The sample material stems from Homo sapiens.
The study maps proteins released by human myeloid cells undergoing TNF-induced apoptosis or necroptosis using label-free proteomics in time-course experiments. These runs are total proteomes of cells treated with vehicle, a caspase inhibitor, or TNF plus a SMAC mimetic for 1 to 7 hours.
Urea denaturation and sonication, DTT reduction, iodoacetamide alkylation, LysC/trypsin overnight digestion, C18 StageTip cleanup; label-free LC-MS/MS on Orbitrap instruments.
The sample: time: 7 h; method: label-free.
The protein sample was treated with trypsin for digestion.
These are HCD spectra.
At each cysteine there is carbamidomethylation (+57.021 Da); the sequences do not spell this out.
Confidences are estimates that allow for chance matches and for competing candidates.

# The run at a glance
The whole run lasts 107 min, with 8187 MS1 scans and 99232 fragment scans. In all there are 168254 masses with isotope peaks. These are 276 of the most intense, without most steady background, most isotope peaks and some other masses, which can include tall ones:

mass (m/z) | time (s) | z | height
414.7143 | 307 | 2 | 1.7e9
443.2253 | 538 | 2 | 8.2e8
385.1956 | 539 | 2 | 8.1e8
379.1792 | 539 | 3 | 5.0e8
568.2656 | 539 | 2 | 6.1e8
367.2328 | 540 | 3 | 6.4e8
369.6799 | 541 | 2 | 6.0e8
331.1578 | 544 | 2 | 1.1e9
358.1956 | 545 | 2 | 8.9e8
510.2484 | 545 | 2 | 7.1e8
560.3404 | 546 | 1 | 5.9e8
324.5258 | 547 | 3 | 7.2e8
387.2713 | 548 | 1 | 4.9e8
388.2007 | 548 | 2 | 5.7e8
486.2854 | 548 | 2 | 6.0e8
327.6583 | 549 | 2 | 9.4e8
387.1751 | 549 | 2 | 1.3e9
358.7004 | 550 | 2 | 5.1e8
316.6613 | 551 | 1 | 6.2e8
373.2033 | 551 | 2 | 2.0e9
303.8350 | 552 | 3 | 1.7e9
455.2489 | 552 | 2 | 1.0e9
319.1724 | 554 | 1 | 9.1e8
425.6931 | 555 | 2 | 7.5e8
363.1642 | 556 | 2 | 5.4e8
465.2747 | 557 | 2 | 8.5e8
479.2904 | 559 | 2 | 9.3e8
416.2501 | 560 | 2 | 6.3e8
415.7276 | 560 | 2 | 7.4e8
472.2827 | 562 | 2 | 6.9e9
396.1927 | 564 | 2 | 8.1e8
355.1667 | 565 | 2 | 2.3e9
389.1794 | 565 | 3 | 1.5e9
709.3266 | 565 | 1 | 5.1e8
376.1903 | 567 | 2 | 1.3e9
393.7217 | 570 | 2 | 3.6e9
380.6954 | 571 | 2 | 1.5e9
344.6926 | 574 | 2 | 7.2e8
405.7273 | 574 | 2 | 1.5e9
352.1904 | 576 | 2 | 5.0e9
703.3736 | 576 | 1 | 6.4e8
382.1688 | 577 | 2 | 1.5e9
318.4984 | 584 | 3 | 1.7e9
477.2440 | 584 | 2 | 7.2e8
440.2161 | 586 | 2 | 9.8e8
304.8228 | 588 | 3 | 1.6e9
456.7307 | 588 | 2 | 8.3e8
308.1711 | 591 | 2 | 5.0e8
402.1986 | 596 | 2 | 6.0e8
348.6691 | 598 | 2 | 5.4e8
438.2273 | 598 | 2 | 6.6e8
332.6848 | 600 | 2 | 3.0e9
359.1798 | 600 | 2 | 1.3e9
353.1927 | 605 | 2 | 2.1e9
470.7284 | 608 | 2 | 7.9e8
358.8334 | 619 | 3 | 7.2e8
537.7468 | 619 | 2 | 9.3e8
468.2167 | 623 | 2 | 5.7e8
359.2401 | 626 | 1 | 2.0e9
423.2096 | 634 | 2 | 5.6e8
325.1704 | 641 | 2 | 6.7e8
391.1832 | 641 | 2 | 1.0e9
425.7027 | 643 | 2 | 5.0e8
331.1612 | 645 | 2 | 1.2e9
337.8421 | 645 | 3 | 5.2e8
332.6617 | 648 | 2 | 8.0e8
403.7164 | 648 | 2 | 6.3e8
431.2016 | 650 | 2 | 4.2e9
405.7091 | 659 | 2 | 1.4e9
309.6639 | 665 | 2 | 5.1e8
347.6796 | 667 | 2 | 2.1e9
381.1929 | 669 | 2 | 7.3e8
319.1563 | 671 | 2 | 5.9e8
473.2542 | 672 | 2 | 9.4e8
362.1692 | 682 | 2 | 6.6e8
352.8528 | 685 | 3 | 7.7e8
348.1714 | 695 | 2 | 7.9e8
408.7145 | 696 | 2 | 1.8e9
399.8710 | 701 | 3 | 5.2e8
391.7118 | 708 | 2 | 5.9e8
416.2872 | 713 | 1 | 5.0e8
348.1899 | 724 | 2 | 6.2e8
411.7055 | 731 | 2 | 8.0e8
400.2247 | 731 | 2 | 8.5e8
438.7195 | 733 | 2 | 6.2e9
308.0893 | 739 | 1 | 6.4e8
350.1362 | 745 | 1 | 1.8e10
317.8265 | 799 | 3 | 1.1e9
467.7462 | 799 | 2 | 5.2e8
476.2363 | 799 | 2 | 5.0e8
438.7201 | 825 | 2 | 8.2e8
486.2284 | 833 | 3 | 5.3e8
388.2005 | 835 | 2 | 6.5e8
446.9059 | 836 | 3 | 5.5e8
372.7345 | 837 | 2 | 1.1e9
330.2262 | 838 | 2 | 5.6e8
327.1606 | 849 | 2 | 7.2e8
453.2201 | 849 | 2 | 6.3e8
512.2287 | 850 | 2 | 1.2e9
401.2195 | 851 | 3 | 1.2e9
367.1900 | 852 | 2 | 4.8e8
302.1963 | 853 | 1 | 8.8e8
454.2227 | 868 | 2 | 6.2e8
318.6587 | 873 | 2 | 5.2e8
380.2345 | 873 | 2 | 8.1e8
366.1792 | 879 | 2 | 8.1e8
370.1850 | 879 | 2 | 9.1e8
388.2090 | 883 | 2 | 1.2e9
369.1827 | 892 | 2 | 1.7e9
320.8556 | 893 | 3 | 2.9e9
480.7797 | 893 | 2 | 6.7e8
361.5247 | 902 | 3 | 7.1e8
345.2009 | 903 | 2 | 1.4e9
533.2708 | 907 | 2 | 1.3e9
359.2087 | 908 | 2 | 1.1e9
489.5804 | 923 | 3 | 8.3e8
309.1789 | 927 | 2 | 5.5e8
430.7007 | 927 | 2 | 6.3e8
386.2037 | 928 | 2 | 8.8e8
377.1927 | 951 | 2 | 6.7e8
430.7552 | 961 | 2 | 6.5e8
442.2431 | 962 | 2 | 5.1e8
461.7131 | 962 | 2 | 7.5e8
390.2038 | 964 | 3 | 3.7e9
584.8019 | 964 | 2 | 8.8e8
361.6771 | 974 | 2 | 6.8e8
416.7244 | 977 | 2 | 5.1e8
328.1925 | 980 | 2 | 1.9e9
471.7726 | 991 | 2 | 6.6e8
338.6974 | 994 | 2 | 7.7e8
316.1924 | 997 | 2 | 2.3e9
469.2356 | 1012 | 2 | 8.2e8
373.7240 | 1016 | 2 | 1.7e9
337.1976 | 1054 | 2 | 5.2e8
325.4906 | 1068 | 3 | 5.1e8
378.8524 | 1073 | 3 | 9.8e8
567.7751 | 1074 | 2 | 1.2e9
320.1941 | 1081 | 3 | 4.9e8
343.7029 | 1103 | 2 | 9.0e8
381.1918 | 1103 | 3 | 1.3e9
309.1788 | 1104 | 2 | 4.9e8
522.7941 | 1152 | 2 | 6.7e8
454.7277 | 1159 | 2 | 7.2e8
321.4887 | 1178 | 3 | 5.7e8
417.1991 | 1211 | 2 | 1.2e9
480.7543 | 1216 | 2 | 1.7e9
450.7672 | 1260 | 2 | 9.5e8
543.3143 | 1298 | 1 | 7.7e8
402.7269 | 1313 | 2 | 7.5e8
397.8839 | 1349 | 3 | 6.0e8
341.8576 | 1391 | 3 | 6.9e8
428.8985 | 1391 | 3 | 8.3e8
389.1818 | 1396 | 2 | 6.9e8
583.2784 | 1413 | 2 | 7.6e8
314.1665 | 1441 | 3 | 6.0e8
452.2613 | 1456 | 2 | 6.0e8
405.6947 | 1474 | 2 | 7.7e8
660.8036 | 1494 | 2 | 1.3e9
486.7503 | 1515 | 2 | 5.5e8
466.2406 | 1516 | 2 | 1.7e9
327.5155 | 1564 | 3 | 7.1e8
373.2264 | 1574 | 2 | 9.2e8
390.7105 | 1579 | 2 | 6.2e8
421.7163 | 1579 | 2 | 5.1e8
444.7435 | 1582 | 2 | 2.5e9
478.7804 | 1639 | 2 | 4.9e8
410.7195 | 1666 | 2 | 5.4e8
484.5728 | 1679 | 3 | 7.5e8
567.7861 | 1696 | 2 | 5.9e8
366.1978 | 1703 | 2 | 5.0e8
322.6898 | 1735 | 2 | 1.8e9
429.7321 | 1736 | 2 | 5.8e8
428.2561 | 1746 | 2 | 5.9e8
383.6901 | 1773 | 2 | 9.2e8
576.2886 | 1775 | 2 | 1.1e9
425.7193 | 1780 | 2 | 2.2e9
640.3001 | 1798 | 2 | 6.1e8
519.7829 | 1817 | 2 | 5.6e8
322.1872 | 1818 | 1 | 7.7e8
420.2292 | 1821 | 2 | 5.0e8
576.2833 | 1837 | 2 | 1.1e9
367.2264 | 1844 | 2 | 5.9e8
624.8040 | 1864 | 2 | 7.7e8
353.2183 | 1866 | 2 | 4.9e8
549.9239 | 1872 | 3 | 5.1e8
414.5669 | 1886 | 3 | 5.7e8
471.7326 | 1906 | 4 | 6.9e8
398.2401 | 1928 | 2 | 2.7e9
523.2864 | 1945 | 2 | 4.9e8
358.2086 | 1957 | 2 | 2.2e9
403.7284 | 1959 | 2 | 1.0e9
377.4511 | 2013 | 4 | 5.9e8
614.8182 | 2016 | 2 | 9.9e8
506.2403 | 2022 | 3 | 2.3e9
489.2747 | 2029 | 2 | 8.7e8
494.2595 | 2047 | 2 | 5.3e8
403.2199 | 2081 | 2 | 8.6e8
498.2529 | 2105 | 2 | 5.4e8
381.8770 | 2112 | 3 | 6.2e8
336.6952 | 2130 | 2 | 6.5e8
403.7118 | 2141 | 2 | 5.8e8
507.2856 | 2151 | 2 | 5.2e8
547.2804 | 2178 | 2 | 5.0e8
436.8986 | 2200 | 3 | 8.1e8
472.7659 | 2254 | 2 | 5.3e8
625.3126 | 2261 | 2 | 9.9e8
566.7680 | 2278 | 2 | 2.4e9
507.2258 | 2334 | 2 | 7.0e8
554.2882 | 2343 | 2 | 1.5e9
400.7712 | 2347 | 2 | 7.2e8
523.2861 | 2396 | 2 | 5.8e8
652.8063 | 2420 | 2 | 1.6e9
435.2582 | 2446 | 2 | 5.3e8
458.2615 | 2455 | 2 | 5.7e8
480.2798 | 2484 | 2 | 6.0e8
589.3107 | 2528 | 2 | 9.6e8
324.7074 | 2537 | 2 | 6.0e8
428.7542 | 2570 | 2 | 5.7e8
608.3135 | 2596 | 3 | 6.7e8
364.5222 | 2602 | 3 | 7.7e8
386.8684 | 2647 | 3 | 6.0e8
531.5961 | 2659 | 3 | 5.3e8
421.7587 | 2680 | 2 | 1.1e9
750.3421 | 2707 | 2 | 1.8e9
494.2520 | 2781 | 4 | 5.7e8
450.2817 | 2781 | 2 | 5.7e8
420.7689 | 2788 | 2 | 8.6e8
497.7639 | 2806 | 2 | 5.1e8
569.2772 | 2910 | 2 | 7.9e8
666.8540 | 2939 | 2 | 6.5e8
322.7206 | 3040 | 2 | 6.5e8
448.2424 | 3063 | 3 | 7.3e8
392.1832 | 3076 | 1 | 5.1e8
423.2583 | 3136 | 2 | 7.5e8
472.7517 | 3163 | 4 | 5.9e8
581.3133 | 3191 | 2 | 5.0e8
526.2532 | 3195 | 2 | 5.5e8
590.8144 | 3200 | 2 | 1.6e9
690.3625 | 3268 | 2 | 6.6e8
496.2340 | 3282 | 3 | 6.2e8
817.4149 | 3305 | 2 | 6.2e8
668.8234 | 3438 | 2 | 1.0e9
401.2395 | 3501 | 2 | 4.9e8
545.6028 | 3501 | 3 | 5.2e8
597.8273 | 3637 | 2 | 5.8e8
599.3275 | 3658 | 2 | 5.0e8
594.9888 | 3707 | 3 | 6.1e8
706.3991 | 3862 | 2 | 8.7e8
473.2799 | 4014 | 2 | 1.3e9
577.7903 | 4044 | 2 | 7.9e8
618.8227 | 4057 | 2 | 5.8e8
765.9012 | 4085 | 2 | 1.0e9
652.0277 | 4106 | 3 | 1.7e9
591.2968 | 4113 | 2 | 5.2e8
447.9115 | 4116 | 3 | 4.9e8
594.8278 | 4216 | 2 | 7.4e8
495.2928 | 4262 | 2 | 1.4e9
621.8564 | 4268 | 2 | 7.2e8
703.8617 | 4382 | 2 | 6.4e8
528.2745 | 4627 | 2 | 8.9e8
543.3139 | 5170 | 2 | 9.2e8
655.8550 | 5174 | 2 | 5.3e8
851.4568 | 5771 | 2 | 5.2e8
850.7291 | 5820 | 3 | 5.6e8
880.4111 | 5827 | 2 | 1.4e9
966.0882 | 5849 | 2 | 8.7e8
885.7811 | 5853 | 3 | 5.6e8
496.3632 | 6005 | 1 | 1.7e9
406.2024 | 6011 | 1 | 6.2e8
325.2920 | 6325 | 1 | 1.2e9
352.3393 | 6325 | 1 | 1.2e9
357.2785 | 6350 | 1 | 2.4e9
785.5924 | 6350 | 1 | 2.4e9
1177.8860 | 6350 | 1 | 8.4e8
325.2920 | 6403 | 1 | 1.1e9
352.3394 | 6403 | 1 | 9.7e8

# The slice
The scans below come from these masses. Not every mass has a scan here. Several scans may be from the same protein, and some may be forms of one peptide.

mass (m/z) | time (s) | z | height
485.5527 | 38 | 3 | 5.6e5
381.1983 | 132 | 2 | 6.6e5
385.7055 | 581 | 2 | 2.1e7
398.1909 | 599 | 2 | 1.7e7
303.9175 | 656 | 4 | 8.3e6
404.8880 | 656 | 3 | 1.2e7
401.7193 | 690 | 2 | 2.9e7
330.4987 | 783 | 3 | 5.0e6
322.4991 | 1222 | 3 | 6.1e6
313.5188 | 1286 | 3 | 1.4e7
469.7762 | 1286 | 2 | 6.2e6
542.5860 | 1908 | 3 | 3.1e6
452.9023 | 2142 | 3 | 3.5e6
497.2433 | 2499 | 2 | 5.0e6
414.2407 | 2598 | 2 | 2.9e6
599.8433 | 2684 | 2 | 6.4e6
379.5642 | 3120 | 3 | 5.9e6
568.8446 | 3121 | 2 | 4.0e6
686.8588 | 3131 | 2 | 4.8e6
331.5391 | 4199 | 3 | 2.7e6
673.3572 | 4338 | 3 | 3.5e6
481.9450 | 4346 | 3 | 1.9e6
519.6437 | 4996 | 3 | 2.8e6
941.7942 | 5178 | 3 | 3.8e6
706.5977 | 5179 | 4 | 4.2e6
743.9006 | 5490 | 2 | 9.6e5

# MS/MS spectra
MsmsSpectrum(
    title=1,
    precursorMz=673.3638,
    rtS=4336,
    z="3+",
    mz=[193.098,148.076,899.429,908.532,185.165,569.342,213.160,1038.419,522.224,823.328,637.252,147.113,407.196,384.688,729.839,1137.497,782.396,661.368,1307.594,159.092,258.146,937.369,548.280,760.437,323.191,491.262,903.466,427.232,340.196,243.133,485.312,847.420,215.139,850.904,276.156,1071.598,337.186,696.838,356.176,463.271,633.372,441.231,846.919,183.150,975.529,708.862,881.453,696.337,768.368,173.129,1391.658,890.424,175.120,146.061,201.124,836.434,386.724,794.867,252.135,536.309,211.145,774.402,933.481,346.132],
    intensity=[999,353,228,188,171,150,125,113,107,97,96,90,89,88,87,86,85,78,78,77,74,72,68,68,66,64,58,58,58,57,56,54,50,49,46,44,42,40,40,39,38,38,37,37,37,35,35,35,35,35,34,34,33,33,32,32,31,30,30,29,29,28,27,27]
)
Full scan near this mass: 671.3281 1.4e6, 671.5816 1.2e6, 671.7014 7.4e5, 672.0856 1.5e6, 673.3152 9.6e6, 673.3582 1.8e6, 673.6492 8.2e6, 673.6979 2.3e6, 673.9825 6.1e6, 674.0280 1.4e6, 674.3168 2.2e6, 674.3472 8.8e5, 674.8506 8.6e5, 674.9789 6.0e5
Proposed sequence: LVIEFSEEYPNKPPTVR, good, 90%
Fragment annotation: y1 = 175.120, a2 = 185.165, b2 = 213.160, y5 = 569.342, y12++ = 708.862, y13++ = 782.396, y14++ = 846.919, y14++ 13C = 847.420, y15++ = 903.466, y8 = 908.532, y9 = 1071.598

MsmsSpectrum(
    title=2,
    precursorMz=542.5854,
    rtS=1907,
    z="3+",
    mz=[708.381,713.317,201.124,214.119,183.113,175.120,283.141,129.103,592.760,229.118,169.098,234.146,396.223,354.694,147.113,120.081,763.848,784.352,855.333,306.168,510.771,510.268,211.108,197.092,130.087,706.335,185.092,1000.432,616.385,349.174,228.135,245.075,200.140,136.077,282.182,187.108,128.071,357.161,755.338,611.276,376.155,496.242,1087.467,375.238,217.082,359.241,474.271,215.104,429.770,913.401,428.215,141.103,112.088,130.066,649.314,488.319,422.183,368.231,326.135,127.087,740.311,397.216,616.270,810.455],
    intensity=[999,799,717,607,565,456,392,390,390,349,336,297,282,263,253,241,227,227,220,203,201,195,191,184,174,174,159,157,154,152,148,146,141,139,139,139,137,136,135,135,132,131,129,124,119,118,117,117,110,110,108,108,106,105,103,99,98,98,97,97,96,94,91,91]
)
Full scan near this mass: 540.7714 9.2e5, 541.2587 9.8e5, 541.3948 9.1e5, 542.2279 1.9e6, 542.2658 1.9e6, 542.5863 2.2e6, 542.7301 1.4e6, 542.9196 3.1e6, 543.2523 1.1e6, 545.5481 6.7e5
Proposed sequence: VNIDPSSEAPGHSCR, firm, 99%
Fragment annotation: immonium R-NH3 = 112.088, y1 = 175.120, b2-NH3 = 197.092, b2 = 214.119, y6++ = 357.161, y3 = 422.183, y11++ = 592.760, y5 = 616.270, y6 = 713.317, y14-NH3++ = 755.338, y14++ = 763.848, y7 = 784.352, y8 = 913.401, y9 = 1000.432, y10 = 1087.467
Likely co-fragmented peptide: DLM(ox)PHDLAR [z=2] - b2 = 229.118, y3 = 359.241, b3 = 376.155, y4 = 474.271, y6 = 708.381

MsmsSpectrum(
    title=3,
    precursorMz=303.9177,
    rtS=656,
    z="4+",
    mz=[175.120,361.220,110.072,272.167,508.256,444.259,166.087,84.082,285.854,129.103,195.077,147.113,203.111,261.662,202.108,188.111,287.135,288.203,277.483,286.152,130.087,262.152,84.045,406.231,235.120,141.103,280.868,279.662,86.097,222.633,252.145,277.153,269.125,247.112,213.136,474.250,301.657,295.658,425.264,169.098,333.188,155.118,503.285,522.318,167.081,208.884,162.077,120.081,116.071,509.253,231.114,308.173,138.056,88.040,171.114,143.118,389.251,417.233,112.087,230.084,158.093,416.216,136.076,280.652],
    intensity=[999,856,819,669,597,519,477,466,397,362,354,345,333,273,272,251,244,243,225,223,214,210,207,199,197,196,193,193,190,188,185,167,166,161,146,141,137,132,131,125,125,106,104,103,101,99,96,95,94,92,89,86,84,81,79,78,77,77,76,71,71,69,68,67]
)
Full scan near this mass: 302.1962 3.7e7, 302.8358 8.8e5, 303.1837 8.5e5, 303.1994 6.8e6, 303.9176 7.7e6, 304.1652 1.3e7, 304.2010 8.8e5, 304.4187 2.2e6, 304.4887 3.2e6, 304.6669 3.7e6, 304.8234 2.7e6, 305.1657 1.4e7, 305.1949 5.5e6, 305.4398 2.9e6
Proposed sequence: PAPHAVHPTGTK, good, 85%
Fragment annotation: immonium K-NH3 = 84.082, immonium H = 110.072, y2-NH3++ = 116.071, y1-H2O = 129.103, y1-NH3 = 130.087, a2 = 141.103, y1 = 147.113, b2 = 169.098, b4++ = 202.108, y5++ = 252.145, y4 = 406.231, b5 = 474.250, y5 = 503.285

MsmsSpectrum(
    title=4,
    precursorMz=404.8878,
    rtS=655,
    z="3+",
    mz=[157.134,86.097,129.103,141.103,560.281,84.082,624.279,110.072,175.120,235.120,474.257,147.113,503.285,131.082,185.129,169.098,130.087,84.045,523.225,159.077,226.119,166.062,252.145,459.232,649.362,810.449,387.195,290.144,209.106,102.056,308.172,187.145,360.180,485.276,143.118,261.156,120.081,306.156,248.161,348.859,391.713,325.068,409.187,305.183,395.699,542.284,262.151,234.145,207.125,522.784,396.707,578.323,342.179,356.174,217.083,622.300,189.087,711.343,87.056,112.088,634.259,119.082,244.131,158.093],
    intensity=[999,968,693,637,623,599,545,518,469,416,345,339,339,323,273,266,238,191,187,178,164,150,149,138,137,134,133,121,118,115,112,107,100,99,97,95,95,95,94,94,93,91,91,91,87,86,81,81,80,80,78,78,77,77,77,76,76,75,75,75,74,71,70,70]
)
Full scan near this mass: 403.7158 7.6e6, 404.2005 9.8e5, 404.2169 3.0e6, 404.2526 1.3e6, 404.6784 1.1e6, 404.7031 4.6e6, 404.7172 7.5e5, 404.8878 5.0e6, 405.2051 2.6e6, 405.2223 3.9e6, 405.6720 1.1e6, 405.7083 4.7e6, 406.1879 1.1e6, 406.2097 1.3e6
Same neutral mass as scan 3, in a different charge state and at about the same time. The peaks in common include that scan's b2, y1, y5 and y5++.
Proposed sequence: PAPHAVHPTGTK, firm, 98%
Fragment annotation: immonium K-NH3 = 84.082, immonium H = 110.072, y1-H2O = 129.103, y1-NH3 = 130.087, a2 = 141.103, y1 = 147.113, b2 = 169.098, y2 = 248.161, y5++ = 252.145, y3 = 305.183, APH internal = 306.156, HAV internal = 308.172, y10+++ = 348.859, y9++ = 474.257, y5-H2O = 485.276, y5 = 503.285, y10++ = 522.784, PHAVH internal = 542.284, y8 = 810.449

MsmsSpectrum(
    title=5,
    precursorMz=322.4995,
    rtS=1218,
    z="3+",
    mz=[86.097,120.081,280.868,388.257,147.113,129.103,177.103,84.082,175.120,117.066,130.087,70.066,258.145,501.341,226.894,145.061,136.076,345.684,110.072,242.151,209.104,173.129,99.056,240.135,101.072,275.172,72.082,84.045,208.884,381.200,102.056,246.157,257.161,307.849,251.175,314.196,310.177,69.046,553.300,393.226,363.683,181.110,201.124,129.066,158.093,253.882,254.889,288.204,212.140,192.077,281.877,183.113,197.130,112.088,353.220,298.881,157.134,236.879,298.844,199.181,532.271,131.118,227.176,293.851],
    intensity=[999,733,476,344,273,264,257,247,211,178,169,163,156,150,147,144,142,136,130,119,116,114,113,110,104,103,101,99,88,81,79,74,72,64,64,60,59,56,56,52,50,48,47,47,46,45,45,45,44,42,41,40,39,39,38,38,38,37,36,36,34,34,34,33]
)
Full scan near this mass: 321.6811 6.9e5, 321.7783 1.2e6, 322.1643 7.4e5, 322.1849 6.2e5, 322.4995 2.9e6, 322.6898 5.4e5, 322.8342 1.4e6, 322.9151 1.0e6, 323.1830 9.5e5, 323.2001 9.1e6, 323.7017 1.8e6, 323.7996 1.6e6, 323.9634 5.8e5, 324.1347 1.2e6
Proposed sequence: GFAHGSVYK, firm, 99%
Fragment annotation: immonium V = 72.082, immonium K-NH3 = 84.082, immonium H = 110.072, immonium F = 120.081, y1-H2O = 129.103, y1-NH3 = 130.087, immonium Y = 136.076, y1 = 147.113, a2 = 177.103, y2 = 310.177, y6++ = 345.684, y7++ = 381.200, y5 = 553.300

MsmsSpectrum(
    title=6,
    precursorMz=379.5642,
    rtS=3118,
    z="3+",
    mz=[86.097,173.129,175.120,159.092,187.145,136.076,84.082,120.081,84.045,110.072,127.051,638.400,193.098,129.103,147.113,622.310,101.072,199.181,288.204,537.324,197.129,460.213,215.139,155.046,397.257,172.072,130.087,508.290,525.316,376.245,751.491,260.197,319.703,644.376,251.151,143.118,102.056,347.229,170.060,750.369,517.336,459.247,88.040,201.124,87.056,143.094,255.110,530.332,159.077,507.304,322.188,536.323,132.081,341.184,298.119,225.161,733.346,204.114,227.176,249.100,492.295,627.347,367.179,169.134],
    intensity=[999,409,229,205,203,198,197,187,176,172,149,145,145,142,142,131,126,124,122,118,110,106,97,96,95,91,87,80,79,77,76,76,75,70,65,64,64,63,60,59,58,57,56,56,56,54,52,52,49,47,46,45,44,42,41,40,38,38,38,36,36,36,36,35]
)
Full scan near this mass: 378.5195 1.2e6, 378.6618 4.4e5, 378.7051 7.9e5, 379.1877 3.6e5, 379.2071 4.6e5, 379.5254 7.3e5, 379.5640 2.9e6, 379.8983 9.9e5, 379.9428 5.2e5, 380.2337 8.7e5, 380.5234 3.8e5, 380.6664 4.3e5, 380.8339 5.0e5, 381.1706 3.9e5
Proposed sequence: GNTLLLQHLK, firm, 99%
Fragment annotation: immonium Q-NH3 = 84.045, immonium K-NH3 = 84.082, immonium L/I = 86.097, immonium N = 87.056, immonium Q = 101.072, immonium H = 110.072, y1-H2O = 129.103, y1-NH3 = 130.087, y1 = 147.113, b2-NH3 = 155.046, b2 = 172.072, b3-H2O = 255.110, y2 = 260.197, y5++ = 319.703, y6++ = 376.245, y3 = 397.257, LLQH internal = 492.295, y4-H2O = 507.304, y4-NH3 = 508.290, y4 = 525.316, y5 = 638.400, y6 = 751.491

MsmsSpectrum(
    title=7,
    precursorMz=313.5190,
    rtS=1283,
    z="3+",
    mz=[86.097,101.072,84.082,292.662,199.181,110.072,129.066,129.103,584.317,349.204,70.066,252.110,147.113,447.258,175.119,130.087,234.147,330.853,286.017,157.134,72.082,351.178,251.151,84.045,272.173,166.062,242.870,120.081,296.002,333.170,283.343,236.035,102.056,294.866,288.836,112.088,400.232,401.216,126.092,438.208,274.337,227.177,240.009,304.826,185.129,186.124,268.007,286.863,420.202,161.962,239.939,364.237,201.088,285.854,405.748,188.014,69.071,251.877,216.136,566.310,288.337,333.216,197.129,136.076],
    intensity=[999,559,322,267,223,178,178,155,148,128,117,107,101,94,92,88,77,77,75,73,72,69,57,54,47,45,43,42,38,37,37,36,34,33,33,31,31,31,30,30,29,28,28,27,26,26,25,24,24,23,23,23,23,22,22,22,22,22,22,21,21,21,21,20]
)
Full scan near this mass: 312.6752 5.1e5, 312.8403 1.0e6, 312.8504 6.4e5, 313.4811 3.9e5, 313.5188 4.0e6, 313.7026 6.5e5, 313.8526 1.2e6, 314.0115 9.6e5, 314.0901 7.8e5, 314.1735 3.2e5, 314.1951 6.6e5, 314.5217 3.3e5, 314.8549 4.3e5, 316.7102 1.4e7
Proposed sequence: GALIHNVSK, firm, 99%
Fragment annotation: immonium V = 72.082, immonium K-NH3 = 84.082, immonium L/I = 86.097, a2 = 101.072, immonium H = 110.072, b2 = 129.066, y1-H2O = 129.103, y1-NH3 = 130.087, y1 = 147.113, AL-CO internal = 157.134, AL internal = 185.129, LI-CO internal = 199.181, y2-H2O = 216.136, LI internal = 227.177, y2 = 234.147, IH internal = 251.151, HN internal = 252.110, y5++ = 292.662, y3 = 333.216, y6++ = 349.204, HNV internal = 351.178, LIH internal = 364.237, y7++ = 405.748, HNVS internal = 438.208, y4 = 447.258, y5-H2O = 566.310, y5 = 584.317

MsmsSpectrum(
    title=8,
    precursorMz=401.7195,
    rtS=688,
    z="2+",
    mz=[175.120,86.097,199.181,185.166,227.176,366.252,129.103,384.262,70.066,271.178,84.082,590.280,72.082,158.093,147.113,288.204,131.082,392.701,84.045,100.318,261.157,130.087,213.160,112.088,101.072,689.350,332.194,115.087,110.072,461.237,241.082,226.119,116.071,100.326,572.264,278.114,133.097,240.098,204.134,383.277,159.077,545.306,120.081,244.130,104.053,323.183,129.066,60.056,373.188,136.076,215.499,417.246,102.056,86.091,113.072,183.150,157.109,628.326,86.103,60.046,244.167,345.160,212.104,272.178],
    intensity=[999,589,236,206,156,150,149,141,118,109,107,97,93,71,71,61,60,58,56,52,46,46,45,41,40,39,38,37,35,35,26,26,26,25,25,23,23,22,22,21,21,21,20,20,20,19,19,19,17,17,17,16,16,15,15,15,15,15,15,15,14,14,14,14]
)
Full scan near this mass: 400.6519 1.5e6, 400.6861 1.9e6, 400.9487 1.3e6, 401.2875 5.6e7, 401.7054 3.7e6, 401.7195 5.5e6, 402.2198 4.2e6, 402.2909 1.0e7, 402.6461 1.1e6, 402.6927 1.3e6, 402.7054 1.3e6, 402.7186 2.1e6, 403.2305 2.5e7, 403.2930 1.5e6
Proposed sequence: IVEEANK, firm, 99%
Fragment annotation: immonium V = 72.082, immonium E-H2O = 84.045, immonium K-NH3 = 84.082, immonium L/I = 86.097, immonium E = 102.056, y1-H2O = 129.103, y1-NH3 = 130.087, y1 = 147.113, a2 = 185.166, b2 = 213.160, y2-NH3 = 244.130, y2 = 261.157, y3 = 332.194, y4 = 461.237, y5-H2O = 572.264, y5 = 590.280, y6 = 689.350

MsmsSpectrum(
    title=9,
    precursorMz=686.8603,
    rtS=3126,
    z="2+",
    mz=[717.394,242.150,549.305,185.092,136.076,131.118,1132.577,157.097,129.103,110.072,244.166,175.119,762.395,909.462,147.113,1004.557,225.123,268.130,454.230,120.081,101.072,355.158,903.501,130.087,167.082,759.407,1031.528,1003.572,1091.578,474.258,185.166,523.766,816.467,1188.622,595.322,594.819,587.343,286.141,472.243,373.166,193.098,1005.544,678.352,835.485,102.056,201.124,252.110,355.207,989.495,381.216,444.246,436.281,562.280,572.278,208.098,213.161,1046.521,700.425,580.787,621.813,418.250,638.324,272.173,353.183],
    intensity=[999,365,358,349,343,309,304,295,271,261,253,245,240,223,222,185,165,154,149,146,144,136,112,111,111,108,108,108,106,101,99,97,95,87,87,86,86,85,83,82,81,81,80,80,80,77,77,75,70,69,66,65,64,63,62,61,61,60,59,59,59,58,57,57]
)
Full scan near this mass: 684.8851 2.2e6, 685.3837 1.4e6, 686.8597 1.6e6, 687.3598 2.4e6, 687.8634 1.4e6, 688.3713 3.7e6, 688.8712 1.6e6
Proposed sequence: VLNHFSIMQQR, good, 95%
Fragment annotation: immonium Q = 101.072, immonium H = 110.072, immonium F = 120.081, y1 = 175.119, a2 = 185.166, b2 = 213.161, y8++ = 523.766, y4 = 562.280, y9-NH3++ = 572.278, y9++ = 580.787, parent-NH3++ = 678.352, y6 = 762.395, y7 = 909.462, y8 = 1046.521
Likely co-fragmented peptide: PSPSTSVPAPASFK [z=2] - y1 = 147.113, b2 = 185.092, y3 = 381.216, y5 = 549.305, y7 = 717.394, y8 = 816.467, y9 = 903.501, y11 = 1091.578, y12 = 1188.622

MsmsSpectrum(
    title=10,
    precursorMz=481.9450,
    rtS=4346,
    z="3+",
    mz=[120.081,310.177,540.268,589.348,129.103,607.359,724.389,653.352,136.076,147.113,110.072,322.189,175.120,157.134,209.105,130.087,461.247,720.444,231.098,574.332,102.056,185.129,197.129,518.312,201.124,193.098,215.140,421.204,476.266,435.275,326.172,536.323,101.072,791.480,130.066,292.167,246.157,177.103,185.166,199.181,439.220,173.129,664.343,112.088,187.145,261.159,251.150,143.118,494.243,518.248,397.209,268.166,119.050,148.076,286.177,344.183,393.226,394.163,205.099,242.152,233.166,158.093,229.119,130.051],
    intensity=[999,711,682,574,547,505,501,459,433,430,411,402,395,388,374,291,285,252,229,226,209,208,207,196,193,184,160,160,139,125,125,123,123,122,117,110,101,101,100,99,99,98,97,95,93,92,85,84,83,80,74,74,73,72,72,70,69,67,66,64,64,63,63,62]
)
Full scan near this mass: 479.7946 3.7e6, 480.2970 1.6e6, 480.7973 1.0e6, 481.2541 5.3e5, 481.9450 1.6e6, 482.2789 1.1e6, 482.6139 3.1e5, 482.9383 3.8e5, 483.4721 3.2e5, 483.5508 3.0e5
Proposed sequence: AHILTALAITEYK, firm, 99%
Fragment annotation: immonium E = 102.056, immonium H = 110.072, y1-H2O = 129.103, y1-NH3 = 130.087, immonium Y = 136.076, y1 = 147.113, AL-CO internal = 157.134, AL internal = 185.129, LT-CO internal = 187.145, LT-H2O internal = 197.129, b2 = 209.105, LT internal = 215.140, TE internal = 231.098, HI internal = 251.150, LTA-H2O internal = 268.166, LTA internal = 286.177, y2-H2O = 292.167, y2 = 310.177, b3 = 322.189, ITE-H2O internal = 326.172, ITE internal = 344.183, TEY internal = 394.163, b4 = 435.275, y3 = 439.220, parent-NH3+++ = 476.266, b5-H2O = 518.312, b5 = 536.323, y4 = 540.268, b6-H2O = 589.348, b6 = 607.359, y5 = 653.352, b7 = 720.444, y6 = 724.389, b8 = 791.480

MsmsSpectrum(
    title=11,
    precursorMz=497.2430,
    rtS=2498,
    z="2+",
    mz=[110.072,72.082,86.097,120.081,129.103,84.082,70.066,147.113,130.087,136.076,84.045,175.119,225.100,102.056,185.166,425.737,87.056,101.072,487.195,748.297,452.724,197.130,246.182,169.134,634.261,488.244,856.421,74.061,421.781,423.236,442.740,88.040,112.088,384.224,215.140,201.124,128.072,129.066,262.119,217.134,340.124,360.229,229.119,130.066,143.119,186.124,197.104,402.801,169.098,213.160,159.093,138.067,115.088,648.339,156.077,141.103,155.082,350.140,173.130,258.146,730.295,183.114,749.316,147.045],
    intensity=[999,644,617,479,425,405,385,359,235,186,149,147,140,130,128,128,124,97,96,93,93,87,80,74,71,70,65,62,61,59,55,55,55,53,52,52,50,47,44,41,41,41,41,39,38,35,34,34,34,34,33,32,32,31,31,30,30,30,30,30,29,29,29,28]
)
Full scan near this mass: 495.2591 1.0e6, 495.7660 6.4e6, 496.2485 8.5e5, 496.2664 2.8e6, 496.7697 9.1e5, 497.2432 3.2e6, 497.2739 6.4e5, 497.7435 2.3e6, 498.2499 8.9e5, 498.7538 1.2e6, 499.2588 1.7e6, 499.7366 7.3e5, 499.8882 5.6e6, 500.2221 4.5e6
Proposed sequence: HSDFFNVK, firm, 99%
Fragment annotation: immonium V = 72.082, immonium K-NH3 = 84.082, immonium N = 87.056, immonium D = 88.040, immonium H = 110.072, immonium F = 120.081, y1-H2O = 129.103, y1-NH3 = 130.087, y1 = 147.113, a2 = 197.104, b2 = 225.100, y2 = 246.182, FN internal = 262.119, b3 = 340.124, y3 = 360.229, b4 = 487.195, parent-H2O++ = 488.244, b5 = 634.261, b6-H2O = 730.295, b6 = 748.297, y7 = 856.421

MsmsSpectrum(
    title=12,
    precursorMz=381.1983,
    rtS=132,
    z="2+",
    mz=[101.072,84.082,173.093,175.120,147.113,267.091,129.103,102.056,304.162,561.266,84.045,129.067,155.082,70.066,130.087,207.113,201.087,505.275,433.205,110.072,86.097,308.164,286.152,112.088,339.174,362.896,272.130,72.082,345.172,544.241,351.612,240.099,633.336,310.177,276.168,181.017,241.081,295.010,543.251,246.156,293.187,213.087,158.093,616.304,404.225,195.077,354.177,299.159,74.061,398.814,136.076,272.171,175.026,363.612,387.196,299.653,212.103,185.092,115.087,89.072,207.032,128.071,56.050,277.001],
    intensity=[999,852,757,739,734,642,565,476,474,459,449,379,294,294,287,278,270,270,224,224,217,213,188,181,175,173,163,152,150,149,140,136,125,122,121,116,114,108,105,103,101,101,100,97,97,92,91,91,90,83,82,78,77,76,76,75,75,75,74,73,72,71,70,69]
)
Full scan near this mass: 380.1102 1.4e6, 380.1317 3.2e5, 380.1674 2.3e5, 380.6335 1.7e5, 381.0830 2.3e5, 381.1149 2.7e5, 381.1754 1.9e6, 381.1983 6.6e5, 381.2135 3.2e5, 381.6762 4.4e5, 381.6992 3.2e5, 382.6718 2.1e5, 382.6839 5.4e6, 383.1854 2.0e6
Proposed sequence: GAQTQTR, firm, 98%
Fragment annotation: immonium T = 74.061, immonium Q-NH3 = 84.045, a2 = 101.072, immonium R-NH3 = 112.088, b2 = 129.067, y1-NH3 = 158.093, y1 = 175.120, b3-NH3 = 240.099, y2 = 276.168, y5-H2O++ = 308.164, y3 = 404.225, y4 = 505.275, y5-NH3 = 616.304, y5 = 633.336

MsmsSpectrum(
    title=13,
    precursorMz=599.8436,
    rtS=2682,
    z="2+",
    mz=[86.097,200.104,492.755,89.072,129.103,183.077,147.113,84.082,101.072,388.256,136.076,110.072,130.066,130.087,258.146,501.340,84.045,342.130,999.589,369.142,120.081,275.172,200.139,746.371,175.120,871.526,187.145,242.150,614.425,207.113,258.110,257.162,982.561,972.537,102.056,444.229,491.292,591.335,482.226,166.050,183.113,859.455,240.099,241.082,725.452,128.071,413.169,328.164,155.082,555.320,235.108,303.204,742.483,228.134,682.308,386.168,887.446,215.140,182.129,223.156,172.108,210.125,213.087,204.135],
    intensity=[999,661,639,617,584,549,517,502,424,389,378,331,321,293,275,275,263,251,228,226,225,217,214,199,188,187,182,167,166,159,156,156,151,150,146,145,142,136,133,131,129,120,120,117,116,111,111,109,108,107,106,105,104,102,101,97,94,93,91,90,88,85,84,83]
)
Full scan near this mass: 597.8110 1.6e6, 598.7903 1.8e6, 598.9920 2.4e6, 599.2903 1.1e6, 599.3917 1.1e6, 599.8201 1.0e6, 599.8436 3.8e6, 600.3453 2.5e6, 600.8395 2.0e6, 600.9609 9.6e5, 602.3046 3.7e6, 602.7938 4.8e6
Proposed sequence: AQQEQLLLQK, firm, 99%
Fragment annotation: immonium E-H2O = 84.045, immonium K-NH3 = 84.082, immonium L/I = 86.097, immonium Q = 101.072, immonium E = 102.056, y1-H2O = 129.103, y1-NH3 = 130.087, y1 = 147.113, a2 = 172.108, b2-NH3 = 183.077, b2 = 200.104, y2-H2O = 257.162, y2-NH3 = 258.146, y2 = 275.172, b3 = 328.164, QQE internal = 386.168, y3 = 388.256, y8-H2O++ = 491.292, y4 = 501.340, y9-H2O++ = 555.320, parent-NH3++ = 591.335, y5 = 614.425, y6-NH3 = 725.452, y6 = 742.483, y7 = 871.526, y8-NH3 = 982.561, y8 = 999.589

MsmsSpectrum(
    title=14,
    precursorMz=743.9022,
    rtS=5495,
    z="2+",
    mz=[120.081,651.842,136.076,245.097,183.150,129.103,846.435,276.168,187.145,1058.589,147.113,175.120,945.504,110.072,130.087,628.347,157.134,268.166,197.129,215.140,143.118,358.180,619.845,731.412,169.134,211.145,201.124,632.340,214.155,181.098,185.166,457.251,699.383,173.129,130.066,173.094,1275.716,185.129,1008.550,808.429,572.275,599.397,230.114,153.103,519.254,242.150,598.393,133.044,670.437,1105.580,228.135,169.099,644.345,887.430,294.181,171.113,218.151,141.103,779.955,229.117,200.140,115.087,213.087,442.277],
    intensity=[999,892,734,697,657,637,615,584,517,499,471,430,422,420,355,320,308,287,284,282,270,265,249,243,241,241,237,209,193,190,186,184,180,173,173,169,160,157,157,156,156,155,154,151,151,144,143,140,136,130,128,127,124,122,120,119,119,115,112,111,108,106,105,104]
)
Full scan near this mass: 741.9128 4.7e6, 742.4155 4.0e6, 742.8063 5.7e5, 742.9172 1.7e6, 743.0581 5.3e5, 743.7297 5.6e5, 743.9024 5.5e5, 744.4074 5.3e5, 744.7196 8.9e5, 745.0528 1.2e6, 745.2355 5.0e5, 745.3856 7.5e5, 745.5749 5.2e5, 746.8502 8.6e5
Proposed sequence: AIPM(ox)LVDVLQDTR, firm, 99%
Fragment annotation: a2 = 157.134, y1 = 175.120, b2 = 185.129, y2 = 276.168, IPM(ox) internal = 358.180, PM(ox)LV internal = 457.251, y4 = 519.254, PM(ox)LVD internal = 572.275, y11-CH4SO++ = 619.845, y5 = 632.340, y11++ = 651.842, y12-H2O++ = 699.383, y6 = 731.412, y7 = 846.435, y8 = 945.504, y9 = 1058.589

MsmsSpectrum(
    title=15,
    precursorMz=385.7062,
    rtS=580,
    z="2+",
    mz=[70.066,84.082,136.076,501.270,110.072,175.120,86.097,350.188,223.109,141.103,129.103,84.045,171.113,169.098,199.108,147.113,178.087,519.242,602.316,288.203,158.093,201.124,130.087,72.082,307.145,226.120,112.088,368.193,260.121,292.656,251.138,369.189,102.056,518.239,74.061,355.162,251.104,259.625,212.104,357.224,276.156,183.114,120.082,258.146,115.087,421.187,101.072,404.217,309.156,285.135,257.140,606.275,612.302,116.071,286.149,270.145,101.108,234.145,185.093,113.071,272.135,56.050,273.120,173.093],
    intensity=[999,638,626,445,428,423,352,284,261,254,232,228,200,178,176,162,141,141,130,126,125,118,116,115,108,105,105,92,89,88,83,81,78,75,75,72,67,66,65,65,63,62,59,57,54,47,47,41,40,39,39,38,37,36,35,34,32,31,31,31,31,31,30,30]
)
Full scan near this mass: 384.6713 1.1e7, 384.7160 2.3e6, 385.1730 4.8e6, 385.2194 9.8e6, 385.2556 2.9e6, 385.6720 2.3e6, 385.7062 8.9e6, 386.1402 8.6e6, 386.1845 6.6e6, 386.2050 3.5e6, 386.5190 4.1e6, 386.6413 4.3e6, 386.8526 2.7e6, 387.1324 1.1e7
Proposed sequence: APTPQEK, firm, 99%
Fragment annotation: immonium P = 70.066, immonium T = 74.061, immonium E-H2O = 84.045, immonium K-NH3 = 84.082, immonium Q = 101.072, immonium K = 101.108, immonium E = 102.056, y1-H2O = 129.103, y1-NH3 = 130.087, a2 = 141.103, y1 = 147.113, b2 = 169.098, y4++ = 251.138, y2-H2O = 258.146, b3 = 270.145, y2 = 276.156, y5-H2O++ = 292.656, y6++ = 350.188, PQE internal = 355.162, y3 = 404.217, y4 = 501.270, y5 = 602.316

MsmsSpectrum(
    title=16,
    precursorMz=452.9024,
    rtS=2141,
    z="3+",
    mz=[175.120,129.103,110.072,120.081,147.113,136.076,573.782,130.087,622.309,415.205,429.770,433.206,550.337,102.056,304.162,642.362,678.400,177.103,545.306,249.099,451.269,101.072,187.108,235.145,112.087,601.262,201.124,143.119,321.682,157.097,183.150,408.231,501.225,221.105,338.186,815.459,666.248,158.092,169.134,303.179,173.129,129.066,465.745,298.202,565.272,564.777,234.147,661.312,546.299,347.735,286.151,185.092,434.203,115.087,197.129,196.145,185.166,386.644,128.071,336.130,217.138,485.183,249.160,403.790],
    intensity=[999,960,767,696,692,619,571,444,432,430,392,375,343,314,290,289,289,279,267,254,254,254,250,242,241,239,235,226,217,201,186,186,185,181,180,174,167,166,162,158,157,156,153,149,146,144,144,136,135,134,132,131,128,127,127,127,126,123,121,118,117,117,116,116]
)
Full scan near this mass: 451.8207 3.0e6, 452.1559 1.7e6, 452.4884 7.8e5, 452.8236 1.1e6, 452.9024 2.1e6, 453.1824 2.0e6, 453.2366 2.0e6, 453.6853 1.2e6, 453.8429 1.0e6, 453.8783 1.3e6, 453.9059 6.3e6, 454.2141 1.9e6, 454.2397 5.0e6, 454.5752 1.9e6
Proposed sequence: IPSEDHQVLYR, firm, 99%
Fragment annotation: immonium Q = 101.072, immonium E = 102.056, immonium H = 110.072, immonium R-NH3 = 112.087, immonium Y = 136.076, y1-NH3 = 158.092, y1 = 175.120, a2 = 183.150, y2 = 338.186, y6++ = 408.231, y3 = 451.269, y7++ = 465.745, y4 = 550.337, y9-H2O++ = 564.777, y9-NH3++ = 565.272, y9++ = 573.782, y10++ = 622.309, y5 = 678.400, y6 = 815.459

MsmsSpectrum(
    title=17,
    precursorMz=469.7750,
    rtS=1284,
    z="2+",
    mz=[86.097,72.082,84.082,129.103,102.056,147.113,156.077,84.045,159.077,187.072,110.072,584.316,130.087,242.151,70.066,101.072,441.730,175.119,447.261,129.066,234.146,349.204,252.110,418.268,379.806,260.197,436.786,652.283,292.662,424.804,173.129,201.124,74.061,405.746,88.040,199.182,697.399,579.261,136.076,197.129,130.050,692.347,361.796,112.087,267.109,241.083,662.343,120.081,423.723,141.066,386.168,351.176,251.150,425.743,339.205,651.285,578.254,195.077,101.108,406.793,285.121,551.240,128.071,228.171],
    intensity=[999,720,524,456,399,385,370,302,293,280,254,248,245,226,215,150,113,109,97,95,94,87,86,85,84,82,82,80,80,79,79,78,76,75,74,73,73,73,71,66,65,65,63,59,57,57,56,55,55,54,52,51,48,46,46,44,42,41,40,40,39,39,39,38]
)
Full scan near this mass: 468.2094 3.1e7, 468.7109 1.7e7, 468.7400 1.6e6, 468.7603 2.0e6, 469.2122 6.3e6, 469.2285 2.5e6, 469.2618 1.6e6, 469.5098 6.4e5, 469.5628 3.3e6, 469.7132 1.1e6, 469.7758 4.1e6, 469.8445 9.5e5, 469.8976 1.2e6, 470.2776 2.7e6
Same neutral mass as scan 7, at another charge and at about the same time. The peaks in common include scan 7's b2, y1, y2, y4, y5, y5++, y6++ and y7++.
Proposed sequence: GALIHNVSK, firm, 99%
Fragment annotation: immonium V = 72.082, immonium K-NH3 = 84.082, immonium L/I = 86.097, a2 = 101.072, immonium K = 101.108, immonium H = 110.072, b2 = 129.066, y1-H2O = 129.103, y1-NH3 = 130.087, y1 = 147.113, y2 = 234.146, b3 = 242.151, IH internal = 251.150, HN internal = 252.110, y5++ = 292.662, y6++ = 349.204, HNV internal = 351.176, y7++ = 405.746, y4 = 447.261, y5 = 584.316, y6 = 697.399

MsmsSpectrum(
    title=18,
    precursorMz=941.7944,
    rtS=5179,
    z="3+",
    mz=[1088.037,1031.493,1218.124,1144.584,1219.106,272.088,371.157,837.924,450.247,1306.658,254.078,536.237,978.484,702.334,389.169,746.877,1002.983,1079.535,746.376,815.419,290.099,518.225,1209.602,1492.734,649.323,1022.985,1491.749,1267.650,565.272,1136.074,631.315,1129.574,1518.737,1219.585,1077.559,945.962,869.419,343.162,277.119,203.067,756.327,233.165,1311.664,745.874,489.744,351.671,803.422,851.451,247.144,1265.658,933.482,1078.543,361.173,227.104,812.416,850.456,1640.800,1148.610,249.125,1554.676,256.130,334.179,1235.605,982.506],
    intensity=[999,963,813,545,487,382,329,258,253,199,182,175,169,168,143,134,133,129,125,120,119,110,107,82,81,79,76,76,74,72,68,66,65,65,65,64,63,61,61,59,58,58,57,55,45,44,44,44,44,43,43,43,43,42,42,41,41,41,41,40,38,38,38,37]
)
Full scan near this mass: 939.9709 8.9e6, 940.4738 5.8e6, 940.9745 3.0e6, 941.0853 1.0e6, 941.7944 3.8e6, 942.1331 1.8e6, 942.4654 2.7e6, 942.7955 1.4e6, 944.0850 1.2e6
Proposed sequence: DSSVFILGNTDRPDASAVYLHDFQR, firm, 99%
Fragment annotation: b2 = 203.067, VF internal = 247.144, b3-H2O = 272.088, b3 = 290.099, SVF internal = 334.179, y5++ = 351.671, a4 = 361.173, b4-H2O = 371.157, b4 = 389.169, y3 = 450.247, y7++ = 489.744, b5-H2O = 518.225, b5 = 536.237, y4 = 565.272, b6-H2O = 631.315, b6 = 649.323, y5 = 702.334, y6 = 815.419, y14++ = 837.924, y16++ = 945.962, y7 = 978.484, y17++ = 1002.983, y18-NH3++ = 1022.985, y18++ = 1031.493, y8 = 1077.559, y19++ = 1088.037, y20-NH3++ = 1136.074, y20++ = 1144.584, y21-NH3++ = 1209.602, y21++ = 1218.124, y22++ = 1267.650, y11 = 1306.658, y13 = 1518.737

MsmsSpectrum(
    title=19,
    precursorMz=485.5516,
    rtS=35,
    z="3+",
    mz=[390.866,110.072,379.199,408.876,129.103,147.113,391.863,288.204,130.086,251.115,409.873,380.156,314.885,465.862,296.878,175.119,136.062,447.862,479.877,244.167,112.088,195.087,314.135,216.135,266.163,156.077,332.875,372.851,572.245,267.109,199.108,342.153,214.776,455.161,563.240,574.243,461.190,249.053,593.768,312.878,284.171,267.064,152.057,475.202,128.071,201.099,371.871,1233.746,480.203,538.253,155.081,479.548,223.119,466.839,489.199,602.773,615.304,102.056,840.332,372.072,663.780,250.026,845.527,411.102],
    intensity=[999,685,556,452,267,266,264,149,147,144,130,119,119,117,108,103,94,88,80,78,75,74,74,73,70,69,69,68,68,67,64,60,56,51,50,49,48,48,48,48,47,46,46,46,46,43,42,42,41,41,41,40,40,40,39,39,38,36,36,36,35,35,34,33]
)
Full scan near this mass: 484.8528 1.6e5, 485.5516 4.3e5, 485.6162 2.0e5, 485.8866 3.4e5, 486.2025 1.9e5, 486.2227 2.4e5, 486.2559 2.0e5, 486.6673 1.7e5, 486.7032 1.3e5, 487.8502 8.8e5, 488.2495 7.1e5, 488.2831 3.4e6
Proposed sequence: (ac)-AHEHGHEHGHHK, firm, 99%
Fragment annotation: immonium E = 102.056, immonium H = 110.072, y1-H2O = 129.103, y1-NH3 = 130.086, y1 = 147.113, a2 = 223.119, b2 = 251.115, y2-H2O = 266.163, y2 = 284.171, b3 = 380.156, HEHG internal = 461.190, parent-H2O+++ = 479.548, parent-NH3+++ = 479.877, b8-H2O++ = 480.203, b8++ = 489.199, y9++ = 538.253, b5 = 574.243, y10-H2O++ = 593.768, y10++ = 602.773, y5 = 615.304, b7 = 840.332

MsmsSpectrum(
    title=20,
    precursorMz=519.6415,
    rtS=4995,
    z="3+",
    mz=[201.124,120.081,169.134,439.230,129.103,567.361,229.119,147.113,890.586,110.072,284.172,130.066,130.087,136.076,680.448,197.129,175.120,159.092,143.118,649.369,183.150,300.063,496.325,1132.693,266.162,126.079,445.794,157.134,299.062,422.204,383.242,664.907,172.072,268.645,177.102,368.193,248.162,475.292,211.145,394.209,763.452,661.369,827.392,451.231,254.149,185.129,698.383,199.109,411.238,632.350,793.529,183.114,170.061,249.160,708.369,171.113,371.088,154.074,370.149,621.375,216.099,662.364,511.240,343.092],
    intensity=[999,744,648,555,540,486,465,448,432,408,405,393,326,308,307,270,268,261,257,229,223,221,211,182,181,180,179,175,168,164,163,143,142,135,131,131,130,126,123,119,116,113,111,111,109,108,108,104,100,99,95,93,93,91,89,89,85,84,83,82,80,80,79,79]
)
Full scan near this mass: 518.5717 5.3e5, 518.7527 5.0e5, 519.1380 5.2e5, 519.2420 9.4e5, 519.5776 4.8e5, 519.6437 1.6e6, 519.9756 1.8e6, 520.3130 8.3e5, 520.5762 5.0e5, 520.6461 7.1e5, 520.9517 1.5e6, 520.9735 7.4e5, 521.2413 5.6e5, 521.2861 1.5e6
Proposed sequence: VEPVGNAPLLALVHK, firm, 99%
Fragment annotation: immonium H = 110.072, y1-H2O = 129.103, y1-NH3 = 130.087, y1 = 147.113, a2 = 201.124, b2 = 229.119, PVG internal = 254.149, y2-H2O = 266.162, y2 = 284.172, PVGN internal = 368.193, y3 = 383.242, PVGNA internal = 439.230, y8++ = 445.794, y4 = 496.325, y5 = 567.361, y13++ = 664.907, y6 = 680.448, y7 = 793.529, y8 = 890.586, y11 = 1132.693

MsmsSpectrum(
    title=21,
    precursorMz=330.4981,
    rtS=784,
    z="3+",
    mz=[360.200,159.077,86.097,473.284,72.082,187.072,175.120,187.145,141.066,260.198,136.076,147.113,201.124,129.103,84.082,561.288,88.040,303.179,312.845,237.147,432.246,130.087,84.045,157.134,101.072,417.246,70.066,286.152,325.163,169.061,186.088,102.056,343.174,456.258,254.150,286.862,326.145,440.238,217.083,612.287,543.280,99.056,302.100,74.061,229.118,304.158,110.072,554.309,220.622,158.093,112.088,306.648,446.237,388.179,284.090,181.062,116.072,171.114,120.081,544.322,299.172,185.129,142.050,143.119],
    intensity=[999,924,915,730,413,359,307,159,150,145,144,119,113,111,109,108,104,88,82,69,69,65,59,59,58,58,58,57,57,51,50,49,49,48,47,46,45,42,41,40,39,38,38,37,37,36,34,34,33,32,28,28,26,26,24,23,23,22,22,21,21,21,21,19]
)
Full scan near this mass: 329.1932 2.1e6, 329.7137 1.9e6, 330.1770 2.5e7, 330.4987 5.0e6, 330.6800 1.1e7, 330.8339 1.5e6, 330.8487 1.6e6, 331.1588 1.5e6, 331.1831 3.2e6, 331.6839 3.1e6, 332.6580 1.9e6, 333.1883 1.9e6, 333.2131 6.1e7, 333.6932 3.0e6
Proposed sequence: TIYGDHQR, firm, 99%
Fragment annotation: a1 = 74.061, immonium Q-NH3 = 84.045, immonium L/I = 86.097, immonium D = 88.040, immonium Q = 101.072, immonium H = 110.072, immonium R-NH3 = 112.088, immonium Y = 136.076, y1-NH3 = 158.093, y1 = 175.120, a2 = 187.145, y3++ = 220.622, y2-NH3 = 286.152, y2 = 303.179, y5++ = 306.648, y6++ = 388.179, y3 = 440.238, y5 = 612.287

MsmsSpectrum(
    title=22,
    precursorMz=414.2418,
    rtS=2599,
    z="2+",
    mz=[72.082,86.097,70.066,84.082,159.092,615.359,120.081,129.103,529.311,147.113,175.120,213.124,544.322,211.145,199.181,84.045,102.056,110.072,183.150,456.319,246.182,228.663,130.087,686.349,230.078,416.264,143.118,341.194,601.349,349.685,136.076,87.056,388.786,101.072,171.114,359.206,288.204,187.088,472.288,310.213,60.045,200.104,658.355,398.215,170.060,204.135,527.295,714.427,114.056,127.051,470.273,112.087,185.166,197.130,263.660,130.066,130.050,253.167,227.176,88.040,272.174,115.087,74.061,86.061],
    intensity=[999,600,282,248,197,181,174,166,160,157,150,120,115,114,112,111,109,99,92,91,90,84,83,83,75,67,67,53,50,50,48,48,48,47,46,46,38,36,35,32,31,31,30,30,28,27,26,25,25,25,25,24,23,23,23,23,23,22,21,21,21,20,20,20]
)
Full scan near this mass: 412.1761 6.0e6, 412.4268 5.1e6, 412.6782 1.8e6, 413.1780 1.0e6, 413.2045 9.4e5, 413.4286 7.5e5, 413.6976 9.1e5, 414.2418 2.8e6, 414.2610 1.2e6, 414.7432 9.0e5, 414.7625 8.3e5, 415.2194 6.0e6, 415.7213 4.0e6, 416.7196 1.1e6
Proposed sequence: (ac)-AVAQQLR, firm, 99%
Fragment annotation: immonium V = 72.082, immonium Q-NH3 = 84.045, a1 = 86.061, immonium L/I = 86.097, immonium Q = 101.072, immonium R-NH3 = 112.087, b1 = 114.056, y1 = 175.120, b2 = 213.124, y2 = 288.204, y3 = 416.264, y4-NH3 = 527.295, y4 = 544.322, y5 = 615.359, y6 = 714.427

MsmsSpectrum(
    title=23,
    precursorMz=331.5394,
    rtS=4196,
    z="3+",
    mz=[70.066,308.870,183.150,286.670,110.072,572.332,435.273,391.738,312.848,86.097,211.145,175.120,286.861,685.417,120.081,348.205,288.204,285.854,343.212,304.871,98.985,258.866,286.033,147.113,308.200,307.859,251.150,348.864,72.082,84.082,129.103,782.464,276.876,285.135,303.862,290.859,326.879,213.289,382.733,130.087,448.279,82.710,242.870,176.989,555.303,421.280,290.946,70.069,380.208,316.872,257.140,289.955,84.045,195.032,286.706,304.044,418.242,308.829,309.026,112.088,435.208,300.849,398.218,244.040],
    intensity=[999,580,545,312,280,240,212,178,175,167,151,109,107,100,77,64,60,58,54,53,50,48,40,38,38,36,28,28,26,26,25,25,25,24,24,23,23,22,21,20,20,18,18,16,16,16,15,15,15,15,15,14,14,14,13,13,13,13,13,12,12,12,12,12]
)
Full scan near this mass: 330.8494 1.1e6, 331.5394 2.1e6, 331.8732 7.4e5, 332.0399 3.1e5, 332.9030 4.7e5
Proposed sequence: PLPLHFLR, good, 90%
Fragment annotation: immonium P = 70.066, immonium L/I = 86.097, immonium H = 110.072, immonium R-NH3 = 112.088, immonium F = 120.081, y1 = 175.120, a2 = 183.150, b2 = 211.145, LH internal = 251.150, HF-CO internal = 257.140, HF internal = 285.135, y4++ = 286.670, y2 = 288.204, b3 = 308.200, y5++ = 343.212, PLH internal = 348.205, y6++ = 391.738, LHF internal = 398.218, y3-NH3 = 418.242, b4 = 421.280, y3 = 435.273, y7++ = 448.279, y4-NH3 = 555.303, y4 = 572.332, y5 = 685.417, y6 = 782.464

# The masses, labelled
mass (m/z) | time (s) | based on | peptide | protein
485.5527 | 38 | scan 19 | (ac)-AHEHGHEHGHHK | NDUFB3
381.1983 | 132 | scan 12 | GAQTQTR | TRMT61A
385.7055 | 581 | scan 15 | APTPQEK | GTF2F1
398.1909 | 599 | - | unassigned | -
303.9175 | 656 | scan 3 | PAPHAVHPTGTK | SLC66A2
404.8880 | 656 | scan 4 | PAPHAVHPTGTK | SLC66A2
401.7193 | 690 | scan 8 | IVEEANK | HMOX2
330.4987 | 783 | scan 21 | TIYGDHQR | ACSS1
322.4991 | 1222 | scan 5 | GFAHGSVYK | POLR1B
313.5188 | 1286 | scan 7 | GALIHNVSK | PLCG2
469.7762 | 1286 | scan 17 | GALIHNVSK | PLCG2
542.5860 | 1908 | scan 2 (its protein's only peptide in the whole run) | VNIDPSSEAPGHSCR | IRAK3 (rests on one peptide)
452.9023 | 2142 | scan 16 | IPSEDHQVLYR | SKIC3
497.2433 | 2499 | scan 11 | HSDFFNVK | MRPS2
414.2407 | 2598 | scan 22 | (ac)-AVAQQLR | NCF4
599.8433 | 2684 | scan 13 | AQQEQLLLQK | PALM2AKAP2
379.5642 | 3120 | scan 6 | GNTLLLQHLK | UBE2Q1
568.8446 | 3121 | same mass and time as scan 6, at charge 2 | GNTLLLQHLK | UBE2Q1
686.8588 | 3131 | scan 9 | VLNHFSIMQQR | GTF2F1
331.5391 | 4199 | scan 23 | PLPLHFLR | -
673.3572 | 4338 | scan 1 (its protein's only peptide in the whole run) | LVIEFSEEYPNKPPTVR | UBE2B (rests on one peptide)
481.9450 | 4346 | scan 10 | AHILTALAITEYK | SKIC3
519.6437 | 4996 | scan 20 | VEPVGNAPLLALVHK | TRIP12
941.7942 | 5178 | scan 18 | DSSVFILGNTDRPDASAVYLHDFQR | PLCG2
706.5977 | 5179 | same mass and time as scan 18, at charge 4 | DSSVFILGNTDRPDASAVYLHDFQR | PLCG2
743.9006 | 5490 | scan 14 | AIPM(ox)LVDVLQDTR | DOHH

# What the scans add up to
- Scans 7, 17 and 18: 2 peptides of 1-phosphatidylinositol 4,5-bisphosphate phosphodiesterase gamma-2 (PLCG2, P16885). These scans cover residues 224-248 and 793-801 of its 1265 residues.
- Scans 9 and 15: 2 peptides of General transcription factor IIF subunit 1 (GTF2F1, P35269). These scans cover residues 170-180 and 329-335 of its 517 residues.
- Scans 10 and 16: 2 peptides of Superkiller complex protein 3 (SKIC3, Q6PGP7). These scans cover residues 196-206 and 1088-1100 of its 1564 residues.